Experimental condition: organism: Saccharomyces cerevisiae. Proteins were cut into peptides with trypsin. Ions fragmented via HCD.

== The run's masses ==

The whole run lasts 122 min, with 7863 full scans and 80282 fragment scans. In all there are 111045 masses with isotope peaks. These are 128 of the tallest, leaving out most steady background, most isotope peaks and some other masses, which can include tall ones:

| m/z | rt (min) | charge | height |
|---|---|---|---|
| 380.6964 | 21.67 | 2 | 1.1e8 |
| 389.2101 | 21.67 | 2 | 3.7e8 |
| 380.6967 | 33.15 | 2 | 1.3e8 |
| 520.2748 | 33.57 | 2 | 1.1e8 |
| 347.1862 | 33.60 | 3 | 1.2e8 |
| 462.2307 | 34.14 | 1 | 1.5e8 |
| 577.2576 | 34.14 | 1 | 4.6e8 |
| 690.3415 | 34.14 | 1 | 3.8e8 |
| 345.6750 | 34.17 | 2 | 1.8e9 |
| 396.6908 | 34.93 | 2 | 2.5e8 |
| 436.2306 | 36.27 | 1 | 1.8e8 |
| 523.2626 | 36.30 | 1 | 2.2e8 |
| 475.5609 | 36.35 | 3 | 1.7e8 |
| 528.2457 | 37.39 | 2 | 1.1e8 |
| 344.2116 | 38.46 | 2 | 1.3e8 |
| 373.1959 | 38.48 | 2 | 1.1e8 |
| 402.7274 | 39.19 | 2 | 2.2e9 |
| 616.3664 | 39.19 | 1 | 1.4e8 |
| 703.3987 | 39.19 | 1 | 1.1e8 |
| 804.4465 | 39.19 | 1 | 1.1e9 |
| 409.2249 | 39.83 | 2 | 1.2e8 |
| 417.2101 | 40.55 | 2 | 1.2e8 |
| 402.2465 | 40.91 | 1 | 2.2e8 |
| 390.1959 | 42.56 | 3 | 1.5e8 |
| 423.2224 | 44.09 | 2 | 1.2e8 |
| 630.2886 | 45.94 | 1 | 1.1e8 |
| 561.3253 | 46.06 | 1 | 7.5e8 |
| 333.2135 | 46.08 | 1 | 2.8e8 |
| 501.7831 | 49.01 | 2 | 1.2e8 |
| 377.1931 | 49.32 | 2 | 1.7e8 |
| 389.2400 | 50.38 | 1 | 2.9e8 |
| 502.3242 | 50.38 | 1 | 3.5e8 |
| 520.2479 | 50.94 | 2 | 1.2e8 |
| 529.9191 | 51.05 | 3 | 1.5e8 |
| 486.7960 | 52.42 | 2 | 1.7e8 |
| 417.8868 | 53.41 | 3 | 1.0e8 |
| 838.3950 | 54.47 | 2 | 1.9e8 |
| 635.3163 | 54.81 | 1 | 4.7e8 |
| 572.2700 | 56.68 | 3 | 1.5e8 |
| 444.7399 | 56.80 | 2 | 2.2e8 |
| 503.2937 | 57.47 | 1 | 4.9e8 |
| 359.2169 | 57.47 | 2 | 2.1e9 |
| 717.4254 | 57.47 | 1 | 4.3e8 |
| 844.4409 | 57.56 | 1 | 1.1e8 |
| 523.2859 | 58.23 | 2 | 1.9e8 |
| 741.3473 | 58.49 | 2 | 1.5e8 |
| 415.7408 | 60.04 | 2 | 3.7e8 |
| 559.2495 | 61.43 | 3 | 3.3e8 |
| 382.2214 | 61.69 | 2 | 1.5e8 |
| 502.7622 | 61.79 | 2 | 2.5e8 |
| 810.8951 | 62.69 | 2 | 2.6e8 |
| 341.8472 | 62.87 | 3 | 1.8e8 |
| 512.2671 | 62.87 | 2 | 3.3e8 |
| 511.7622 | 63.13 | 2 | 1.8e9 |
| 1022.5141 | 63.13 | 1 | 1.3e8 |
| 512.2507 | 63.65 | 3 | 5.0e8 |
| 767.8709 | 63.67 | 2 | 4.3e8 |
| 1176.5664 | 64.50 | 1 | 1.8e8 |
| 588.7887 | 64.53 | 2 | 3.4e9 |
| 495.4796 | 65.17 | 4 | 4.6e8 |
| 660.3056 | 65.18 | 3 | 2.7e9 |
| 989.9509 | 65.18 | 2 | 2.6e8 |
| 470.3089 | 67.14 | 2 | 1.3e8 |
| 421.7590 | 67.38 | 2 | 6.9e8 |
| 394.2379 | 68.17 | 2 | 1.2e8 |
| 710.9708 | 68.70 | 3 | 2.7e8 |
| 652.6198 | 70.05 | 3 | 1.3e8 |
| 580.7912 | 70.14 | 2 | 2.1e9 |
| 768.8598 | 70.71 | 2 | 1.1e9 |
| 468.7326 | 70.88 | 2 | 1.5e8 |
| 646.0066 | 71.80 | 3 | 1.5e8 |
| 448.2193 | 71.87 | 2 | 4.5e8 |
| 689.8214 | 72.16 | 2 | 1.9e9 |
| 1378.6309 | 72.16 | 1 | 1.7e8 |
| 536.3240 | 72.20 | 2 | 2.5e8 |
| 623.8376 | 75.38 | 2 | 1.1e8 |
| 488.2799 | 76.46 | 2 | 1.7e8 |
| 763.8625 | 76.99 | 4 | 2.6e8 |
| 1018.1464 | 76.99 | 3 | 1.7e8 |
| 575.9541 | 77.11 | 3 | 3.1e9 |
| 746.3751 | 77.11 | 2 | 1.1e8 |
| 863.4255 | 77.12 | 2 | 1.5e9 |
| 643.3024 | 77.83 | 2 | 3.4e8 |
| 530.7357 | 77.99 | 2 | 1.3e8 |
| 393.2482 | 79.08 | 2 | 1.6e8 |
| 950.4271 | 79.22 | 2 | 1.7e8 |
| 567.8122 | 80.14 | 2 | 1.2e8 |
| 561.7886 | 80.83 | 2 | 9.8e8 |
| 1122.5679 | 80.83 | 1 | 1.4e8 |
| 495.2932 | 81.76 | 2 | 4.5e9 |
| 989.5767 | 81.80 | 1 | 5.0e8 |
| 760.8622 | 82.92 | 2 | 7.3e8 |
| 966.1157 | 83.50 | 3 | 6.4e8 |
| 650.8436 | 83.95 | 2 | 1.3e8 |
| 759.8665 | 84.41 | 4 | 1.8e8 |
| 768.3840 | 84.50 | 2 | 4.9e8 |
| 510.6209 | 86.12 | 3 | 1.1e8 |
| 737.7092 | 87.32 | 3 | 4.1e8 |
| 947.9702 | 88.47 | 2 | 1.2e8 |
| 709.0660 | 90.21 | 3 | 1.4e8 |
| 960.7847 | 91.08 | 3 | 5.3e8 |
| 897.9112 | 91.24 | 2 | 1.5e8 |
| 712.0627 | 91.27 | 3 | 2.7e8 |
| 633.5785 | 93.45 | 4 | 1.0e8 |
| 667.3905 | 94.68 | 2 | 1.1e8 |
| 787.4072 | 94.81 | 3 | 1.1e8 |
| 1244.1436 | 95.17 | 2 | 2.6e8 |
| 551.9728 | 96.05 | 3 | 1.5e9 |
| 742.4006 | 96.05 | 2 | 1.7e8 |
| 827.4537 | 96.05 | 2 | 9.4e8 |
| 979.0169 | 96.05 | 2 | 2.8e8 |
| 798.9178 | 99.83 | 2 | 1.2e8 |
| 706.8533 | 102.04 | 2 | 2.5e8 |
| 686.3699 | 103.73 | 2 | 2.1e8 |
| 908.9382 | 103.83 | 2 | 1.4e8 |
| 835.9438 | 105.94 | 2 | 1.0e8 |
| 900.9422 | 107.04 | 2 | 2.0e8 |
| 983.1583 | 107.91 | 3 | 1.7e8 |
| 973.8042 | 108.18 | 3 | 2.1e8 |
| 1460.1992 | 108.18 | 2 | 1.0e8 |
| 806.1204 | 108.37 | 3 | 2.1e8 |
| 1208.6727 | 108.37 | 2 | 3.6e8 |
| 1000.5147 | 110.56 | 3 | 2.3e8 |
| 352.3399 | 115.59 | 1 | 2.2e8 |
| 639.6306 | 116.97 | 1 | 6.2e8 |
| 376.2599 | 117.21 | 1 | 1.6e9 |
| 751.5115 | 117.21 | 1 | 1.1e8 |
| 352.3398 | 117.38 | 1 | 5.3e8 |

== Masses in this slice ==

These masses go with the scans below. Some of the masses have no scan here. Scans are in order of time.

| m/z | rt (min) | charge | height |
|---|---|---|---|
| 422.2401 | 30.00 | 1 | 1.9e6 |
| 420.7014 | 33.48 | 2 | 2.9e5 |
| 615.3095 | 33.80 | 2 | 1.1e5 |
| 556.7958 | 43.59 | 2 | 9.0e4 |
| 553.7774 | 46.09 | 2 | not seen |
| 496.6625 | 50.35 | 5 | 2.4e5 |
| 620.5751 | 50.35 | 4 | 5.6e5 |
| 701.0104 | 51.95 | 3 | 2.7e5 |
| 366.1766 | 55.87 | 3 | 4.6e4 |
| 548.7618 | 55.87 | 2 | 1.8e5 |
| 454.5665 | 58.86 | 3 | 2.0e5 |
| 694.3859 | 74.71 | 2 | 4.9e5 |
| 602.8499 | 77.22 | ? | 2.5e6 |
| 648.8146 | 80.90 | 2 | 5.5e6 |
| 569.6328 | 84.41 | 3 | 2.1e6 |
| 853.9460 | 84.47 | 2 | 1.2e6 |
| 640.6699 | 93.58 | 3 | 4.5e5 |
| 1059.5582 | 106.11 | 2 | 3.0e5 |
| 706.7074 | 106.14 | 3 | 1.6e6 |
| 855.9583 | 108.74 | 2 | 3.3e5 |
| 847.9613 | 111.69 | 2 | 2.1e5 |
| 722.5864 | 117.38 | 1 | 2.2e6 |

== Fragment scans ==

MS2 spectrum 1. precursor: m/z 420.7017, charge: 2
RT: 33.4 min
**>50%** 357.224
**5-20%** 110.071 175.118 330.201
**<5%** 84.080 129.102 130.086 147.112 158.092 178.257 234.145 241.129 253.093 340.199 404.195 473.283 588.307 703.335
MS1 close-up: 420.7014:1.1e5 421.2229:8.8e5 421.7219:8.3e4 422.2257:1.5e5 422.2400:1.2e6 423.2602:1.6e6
Best hit: HDDIANR
Conf.: confident, 99%
Not ruled out: nothing close
Annotated peaks: 110.071 imm H, 158.092 y1-NH3, 175.118 y1, 253.093 b2, 473.283 y4, 588.307 y5, 703.335 y6

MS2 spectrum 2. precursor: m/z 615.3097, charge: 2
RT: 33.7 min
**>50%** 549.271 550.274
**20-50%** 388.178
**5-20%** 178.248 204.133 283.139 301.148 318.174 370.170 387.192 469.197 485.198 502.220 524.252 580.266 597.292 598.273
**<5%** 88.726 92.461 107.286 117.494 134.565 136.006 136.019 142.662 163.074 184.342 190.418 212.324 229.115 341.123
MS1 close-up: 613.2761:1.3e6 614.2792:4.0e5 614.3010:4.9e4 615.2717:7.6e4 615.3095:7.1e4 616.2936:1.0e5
Best hit: no reliable match

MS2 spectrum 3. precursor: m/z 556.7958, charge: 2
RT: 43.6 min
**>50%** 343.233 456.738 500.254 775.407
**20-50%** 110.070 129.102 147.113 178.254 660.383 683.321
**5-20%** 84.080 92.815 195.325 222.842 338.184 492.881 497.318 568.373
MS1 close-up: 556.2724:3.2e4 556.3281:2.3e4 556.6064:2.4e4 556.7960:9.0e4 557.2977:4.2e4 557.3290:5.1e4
Best hit: ISHDYPRPK
Conf.: confident, 99%
Not ruled out: nothing close
Annotated peaks: 84.080 imm K-NH3, 110.070 imm H, 129.102 y1-H2O, 147.113 y1, 338.184 b3, 456.738 y7++, 497.318 y4, 500.254 y8++, 660.383 y5, 775.407 y6

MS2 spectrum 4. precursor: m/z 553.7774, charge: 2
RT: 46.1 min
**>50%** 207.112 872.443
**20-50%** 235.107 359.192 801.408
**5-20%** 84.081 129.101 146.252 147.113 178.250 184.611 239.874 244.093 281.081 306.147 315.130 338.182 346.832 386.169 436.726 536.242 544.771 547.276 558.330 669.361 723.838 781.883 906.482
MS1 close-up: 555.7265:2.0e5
Best hit: SFADQAKPDK
Conf.: confident, 99%
Not ruled out: nothing close
Annotated peaks: 84.081 imm K-NH3, 129.101 y1-H2O, 147.113 y1, 207.112 a2, 235.107 b2, 244.093 internal DQ, 306.147 b3, 315.130 internal ADQ, 359.192 y3, 386.169 internal ADQA, 436.726 y8++, 544.771 parent-H2O++, 558.330 y5, 669.361 y6-NH3, 801.408 y7, 872.443 y8

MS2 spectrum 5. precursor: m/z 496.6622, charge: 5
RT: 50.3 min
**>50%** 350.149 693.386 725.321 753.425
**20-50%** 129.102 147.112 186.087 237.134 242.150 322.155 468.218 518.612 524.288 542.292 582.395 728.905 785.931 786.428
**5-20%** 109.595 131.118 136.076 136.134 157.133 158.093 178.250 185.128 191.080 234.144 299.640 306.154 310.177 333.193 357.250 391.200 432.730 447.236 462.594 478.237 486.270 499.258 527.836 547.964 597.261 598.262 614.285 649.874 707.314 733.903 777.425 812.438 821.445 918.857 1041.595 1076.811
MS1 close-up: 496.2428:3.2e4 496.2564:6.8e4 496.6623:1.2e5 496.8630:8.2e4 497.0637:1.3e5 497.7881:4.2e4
Best hit: VHSGSEQLANASEDTKDKPKPLK
Conf.: confident, 99%
Not ruled out: nothing close
Annotated peaks: 129.102 y1-H2O, 147.112 y1, 157.133 internal LA-CO, 158.093 internal AN-CO, 185.128 internal LA, 186.087 internal AN, 237.134 b2, 242.150 internal QL, 306.154 b3-H2O, 357.250 y3, 462.594 y12+++, 468.218 b5, 486.270 y13+++, 524.288 y14+++, 527.836 y9++, 547.964 y15+++, 582.395 y5, 597.261 b6, 649.874 y11++, 693.386 y12++, 707.314 b7-H2O, 725.321 b7, 728.905 y13++, 777.425 y14-NH3++, 785.931 y14++, 786.428 y14++ M+1, 812.438 y15-H2O++, 821.445 y15++

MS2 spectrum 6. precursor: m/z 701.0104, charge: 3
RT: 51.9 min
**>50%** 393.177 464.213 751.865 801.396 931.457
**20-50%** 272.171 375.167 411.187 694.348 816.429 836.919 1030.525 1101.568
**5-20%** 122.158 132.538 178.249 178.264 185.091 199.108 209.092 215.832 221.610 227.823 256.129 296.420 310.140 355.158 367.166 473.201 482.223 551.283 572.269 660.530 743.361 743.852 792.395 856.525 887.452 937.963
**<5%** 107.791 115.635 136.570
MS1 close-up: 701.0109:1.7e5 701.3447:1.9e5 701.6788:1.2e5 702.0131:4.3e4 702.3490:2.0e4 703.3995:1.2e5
Best hit: EPTTAVN[+0.9840]GTQAVDNNTSKPR
Conf.: confident, 99%
Not ruled out: nothing close
Annotated peaks: 199.108 a2, 209.092 b2-H2O, 272.171 y2, 310.140 b3-H2O, 411.187 b4-H2O, 482.223 b5-H2O, 551.283 y10++, 694.348 y13++, 751.865 y14++, 792.395 y15-H2O++, 801.396 y15++, 816.429 y7, 836.919 y16++, 931.457 y8, 937.963 y18++, 1030.525 y9, 1101.568 y10

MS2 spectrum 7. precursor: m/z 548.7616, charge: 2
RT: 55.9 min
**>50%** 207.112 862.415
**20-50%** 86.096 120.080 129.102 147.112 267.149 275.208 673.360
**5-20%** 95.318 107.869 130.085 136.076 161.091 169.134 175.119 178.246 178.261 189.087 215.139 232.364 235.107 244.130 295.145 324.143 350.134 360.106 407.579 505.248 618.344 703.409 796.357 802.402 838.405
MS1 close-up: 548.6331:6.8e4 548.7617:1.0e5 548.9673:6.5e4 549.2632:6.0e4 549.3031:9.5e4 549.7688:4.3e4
Best hit: SFDEDIDKK
Conf.: confident, 99%
Not ruled out: nothing close
Annotated peaks: 86.096 imm L/I, 120.080 imm F, 129.102 y1-H2O, 130.085 y1-NH3, 147.112 y1, 207.112 a2, 235.107 b2, 244.130 internal DK, 275.208 y2, 350.134 b3, 360.106 internal DED, 505.248 y8++, 618.344 y5, 862.415 y7

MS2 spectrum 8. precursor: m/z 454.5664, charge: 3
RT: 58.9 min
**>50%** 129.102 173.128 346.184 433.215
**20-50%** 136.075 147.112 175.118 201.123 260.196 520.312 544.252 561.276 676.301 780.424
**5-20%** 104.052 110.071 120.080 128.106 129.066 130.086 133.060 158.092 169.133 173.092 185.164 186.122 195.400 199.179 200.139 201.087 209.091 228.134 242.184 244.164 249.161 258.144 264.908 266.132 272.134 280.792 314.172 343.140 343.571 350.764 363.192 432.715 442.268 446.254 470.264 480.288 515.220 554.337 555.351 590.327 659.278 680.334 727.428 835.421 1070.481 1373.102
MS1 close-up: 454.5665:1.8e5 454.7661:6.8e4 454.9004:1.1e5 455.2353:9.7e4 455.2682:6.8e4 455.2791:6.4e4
Best hit: LKAELMDQSGNR
Conf.: confident, 98%
Not ruled out: nothing close
Annotated peaks: 104.052 imm M, 158.092 y1-NH3, 175.118 y1, 242.184 b2, 272.134 y2-NH3, 314.172 internal AEL, 346.184 y3, 433.215 y4, 442.268 b4, 544.252 y5-NH3, 555.351 b5, 561.276 y5, 659.278 y6-NH3, 676.301 y6

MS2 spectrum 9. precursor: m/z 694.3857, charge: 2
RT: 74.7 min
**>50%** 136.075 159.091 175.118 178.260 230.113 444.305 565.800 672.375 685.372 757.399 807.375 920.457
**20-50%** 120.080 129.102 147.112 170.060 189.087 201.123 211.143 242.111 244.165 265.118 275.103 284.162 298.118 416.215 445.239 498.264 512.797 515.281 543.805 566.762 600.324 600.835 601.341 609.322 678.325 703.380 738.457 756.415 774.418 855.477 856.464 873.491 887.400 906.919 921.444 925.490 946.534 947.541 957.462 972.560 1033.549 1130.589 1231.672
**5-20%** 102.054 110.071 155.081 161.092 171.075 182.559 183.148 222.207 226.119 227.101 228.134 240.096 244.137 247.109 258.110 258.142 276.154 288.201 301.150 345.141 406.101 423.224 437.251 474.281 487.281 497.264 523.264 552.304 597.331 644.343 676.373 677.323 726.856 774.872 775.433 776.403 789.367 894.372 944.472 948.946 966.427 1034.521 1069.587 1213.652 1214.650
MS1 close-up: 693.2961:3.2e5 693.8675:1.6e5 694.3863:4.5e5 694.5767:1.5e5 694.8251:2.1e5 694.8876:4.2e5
Best hit: TSLNVVAGSDLRR
Conf.: confident, 99%
Not ruled out: nothing close
Annotated peaks: 161.092 a2, 171.075 b2-H2O, 175.118 y1, 189.087 b2, 228.134 internal VAG, 284.162 b3-H2O, 416.215 b4, 437.251 y8++, 444.305 y3, 498.264 b5-NH3, 515.281 b5, 543.805 y10++, 597.331 b6-NH3, 685.372 parent-H2O++, 703.380 y6, 756.415 y7-H2O, 757.399 y7-NH3, 774.418 y7, 855.477 y8-H2O, 856.464 y8-NH3, 873.491 y8, 944.472 b10, 972.560 y9, 1069.587 y10-NH3, 1213.652 b12, 1214.650 b12 M+1

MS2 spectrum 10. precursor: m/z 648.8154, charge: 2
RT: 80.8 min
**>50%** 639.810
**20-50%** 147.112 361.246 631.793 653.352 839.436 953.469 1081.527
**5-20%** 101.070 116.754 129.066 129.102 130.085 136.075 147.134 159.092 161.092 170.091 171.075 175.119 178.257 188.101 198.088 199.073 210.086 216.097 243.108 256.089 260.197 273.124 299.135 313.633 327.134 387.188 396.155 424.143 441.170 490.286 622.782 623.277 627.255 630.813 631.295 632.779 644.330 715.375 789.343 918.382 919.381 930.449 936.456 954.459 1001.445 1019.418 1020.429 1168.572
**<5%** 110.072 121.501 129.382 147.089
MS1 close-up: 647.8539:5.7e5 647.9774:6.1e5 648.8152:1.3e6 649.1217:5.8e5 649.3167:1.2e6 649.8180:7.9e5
Best hit: QSGANWYETIK
Conf.: confident, 99%
Not ruled out: nothing close
Annotated peaks: 101.070 a1, 129.066 internal GA, 129.102 y1-H2O, 130.085 y1-NH3, 136.075 imm Y, 147.112 y1, 159.092 imm W, 188.101 a2, 198.088 b2-H2O, 199.073 b2-NH3, 216.097 b2, 243.108 internal GAN, 256.089 b3-NH3, 260.197 y2, 273.124 b3, 327.134 b4-NH3, 361.246 y3, 441.170 b5-NH3, 490.286 y4, 627.255 b6-NH3, 639.810 parent-H2O++, 653.352 y5, 789.343 b7-H2O, 839.436 y6, 918.382 b8-H2O, 919.381 b8-H2O M+1, 936.456 y7-NH3, 953.469 y7, 1019.418 b9-H2O, 1020.429 b9-H2O M+1, 1081.527 y9, 1168.572 y10

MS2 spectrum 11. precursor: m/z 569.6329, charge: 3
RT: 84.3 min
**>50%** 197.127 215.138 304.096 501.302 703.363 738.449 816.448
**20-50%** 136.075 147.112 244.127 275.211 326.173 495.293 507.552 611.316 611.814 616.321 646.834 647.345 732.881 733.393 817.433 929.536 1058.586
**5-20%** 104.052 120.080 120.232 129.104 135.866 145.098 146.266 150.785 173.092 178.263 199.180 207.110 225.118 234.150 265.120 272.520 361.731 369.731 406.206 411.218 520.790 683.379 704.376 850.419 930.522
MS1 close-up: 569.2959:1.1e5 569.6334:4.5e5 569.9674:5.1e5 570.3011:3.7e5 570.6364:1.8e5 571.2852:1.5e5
Best hit: EITAAYEILSDPEKK
Conf.: confident, 99%
Not ruled out: nothing close
Annotated peaks: 129.104 y1-H2O, 136.075 imm Y, 145.098 internal TA-CO, 147.112 y1, 173.092 internal TA, 215.138 a2, 244.127 internal TAA, 275.211 y2, 326.173 b3-H2O, 501.302 y4, 520.790 y9-H2O++, 611.316 y10++, 611.814 y10++ M+1, 616.321 y5, 646.834 y11++, 703.363 y6, 732.881 y13++, 816.448 y7, 929.536 y8, 1058.586 y9

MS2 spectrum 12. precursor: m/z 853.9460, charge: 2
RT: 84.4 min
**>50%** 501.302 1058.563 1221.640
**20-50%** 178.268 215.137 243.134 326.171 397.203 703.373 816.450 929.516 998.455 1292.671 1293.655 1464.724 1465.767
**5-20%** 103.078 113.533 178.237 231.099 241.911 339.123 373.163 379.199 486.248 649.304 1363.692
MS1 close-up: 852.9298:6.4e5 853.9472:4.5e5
The same neutral mass as scan 11, in a different charge state and at about the same time. The peaks in common include that scan's y4, y6, y7, y8 and y9.
Best hit: EITAAYEILSDPEKK
Conf.: confident, 99%
Not ruled out: nothing close
Annotated peaks: 215.137 a2, 243.134 b2, 326.171 b3-H2O, 397.203 b4-H2O, 486.248 b5, 501.302 y4, 703.373 y6, 816.450 y7, 929.516 y8, 1058.563 y9, 1221.640 y10, 1292.671 y11, 1363.692 y12

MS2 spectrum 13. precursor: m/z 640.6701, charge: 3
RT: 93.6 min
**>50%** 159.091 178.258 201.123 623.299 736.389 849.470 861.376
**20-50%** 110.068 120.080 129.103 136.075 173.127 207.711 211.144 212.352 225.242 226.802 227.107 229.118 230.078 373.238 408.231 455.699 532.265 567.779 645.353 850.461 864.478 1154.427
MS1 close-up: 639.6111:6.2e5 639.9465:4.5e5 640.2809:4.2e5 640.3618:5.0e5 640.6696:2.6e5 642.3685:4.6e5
Best hit: LSSEDKSNPLLLEFAEK
Conf.: probable, 90%
Not ruled out: nothing close
Annotated peaks: 120.080 imm F, 129.103 y1-H2O, 173.127 a2, 201.123 b2, 623.299 y5, 736.389 y6, 849.470 y7

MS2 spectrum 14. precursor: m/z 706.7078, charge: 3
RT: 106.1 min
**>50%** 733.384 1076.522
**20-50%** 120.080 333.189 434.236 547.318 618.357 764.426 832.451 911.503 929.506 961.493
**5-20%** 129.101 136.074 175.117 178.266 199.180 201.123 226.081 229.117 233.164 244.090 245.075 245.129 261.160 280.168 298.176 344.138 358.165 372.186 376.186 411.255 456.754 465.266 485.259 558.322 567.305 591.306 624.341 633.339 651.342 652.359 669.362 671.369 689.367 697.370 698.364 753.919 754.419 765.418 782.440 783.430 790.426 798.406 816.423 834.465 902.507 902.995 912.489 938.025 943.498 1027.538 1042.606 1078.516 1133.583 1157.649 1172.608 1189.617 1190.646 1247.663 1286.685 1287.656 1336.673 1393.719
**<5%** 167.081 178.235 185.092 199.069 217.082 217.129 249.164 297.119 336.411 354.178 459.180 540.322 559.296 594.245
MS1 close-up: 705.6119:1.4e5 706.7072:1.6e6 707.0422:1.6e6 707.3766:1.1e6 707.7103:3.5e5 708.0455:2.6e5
Best hit: ENKPSIIFIDEVDALTGTR
Conf.: confident, 99%
Not ruled out: nothing close
Annotated peaks: 120.080 imm F, 167.081 internal PS-H2O, 175.117 y1, 185.092 internal PS, 201.123 internal SI, 217.082 internal DE-CO, 226.081 b2-H2O, 229.117 internal ID, 233.164 internal IF-CO, 244.090 b2, 245.075 internal DE, 261.160 internal IF, 280.168 internal PSI-H2O, 298.176 internal PSI, 333.189 y3, 354.178 b3-H2O, 372.186 b3, 376.186 internal FID, 434.236 y4, 465.266 b8++, 547.318 y5, 618.357 y6, 651.342 b6-H2O, 669.362 b6, 733.384 y7, 764.426 b7-H2O, 765.418 b7-NH3, 782.440 b7, 816.423 y15-H2O++, 832.451 y8, 911.503 b8-H2O, 912.489 b8-NH3, 929.506 b8, 938.025 y17++, 943.498 y9-H2O, 961.493 y9, 1042.606 b9, 1076.522 y10, 1189.617 y11, 1286.685 b11, 1336.673 y12

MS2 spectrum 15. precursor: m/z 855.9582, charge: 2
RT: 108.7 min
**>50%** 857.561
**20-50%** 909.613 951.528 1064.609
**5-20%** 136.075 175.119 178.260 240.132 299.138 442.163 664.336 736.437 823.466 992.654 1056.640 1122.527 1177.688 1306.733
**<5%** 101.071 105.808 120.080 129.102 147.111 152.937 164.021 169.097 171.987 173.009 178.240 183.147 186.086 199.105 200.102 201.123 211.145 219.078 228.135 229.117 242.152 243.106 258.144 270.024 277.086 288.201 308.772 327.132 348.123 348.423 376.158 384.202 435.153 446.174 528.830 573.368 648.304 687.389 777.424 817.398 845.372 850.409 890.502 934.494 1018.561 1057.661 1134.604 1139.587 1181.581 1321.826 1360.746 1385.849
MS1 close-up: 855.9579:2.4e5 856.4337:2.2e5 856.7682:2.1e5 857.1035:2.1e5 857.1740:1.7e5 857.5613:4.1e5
Best hit: VSAM[+15.9949]ELLQSYATLLR
Conf.: confident, 99%
Not ruled out: nothing close
Annotated peaks: 101.071 imm Q, 136.075 imm Y, 169.097 b2-H2O, 175.119 y1, 240.132 b3-H2O, 258.144 b3, 288.201 y2, 348.123 internal AM[+15.9949]E, 435.153 internal SAM[+15.9949]E, 573.368 y5, 736.437 y6, 823.466 y7, 934.494 y8-NH3, 951.528 y8, 1064.609 y9, 1177.688 y10, 1306.733 y11

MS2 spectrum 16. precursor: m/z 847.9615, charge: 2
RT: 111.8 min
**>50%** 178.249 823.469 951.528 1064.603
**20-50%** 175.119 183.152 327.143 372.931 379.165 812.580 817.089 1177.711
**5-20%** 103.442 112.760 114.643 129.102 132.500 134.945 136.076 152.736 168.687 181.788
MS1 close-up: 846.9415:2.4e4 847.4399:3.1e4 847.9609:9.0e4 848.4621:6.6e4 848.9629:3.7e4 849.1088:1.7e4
Compared with scan 15, the neutral mass is about 15.99 Da lighter. Shared peaks include scan 15's y1, y7, y8, y9 and y10.
Best hit: VSAMELLQSYATLLR
Conf.: probable, 90%
Not ruled out: nothing close
Annotated peaks: 136.076 imm Y, 175.119 y1, 379.165 internal QSY, 823.469 y7, 951.528 y8, 1064.603 y9, 1177.711 y10

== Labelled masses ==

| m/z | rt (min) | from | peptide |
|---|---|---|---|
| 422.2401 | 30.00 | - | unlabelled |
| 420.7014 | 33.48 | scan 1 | HDDIANR |
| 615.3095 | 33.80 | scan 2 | unlabelled |
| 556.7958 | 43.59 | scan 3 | ISHDYPRPK |
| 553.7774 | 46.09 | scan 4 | SFADQAKPDK |
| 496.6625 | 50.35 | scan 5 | VHSGSEQLANASEDTKDKPKPLK |
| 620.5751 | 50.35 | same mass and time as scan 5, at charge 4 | VHSGSEQLANASEDTKDKPKPLK |
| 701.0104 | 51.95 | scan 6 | EPTTAVN[+0.9840]GTQAVDNNTSKPR |
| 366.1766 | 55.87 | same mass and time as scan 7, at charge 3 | SFDEDIDKK |
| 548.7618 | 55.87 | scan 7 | SFDEDIDKK |
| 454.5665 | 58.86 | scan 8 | LKAELMDQSGNR |
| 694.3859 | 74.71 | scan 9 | TSLNVVAGSDLRR |
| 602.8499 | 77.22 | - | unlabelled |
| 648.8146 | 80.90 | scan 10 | QSGANWYETIK |
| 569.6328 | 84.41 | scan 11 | EITAAYEILSDPEKK |
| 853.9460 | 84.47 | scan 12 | EITAAYEILSDPEKK |
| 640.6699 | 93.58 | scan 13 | LSSEDKSNPLLLEFAEK |
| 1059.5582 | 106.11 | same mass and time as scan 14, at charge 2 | ENKPSIIFIDEVDALTGTR |
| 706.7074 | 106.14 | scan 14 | ENKPSIIFIDEVDALTGTR |
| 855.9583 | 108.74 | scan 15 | VSAM[+15.9949]ELLQSYATLLR |
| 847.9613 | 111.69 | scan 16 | VSAMELLQSYATLLR |
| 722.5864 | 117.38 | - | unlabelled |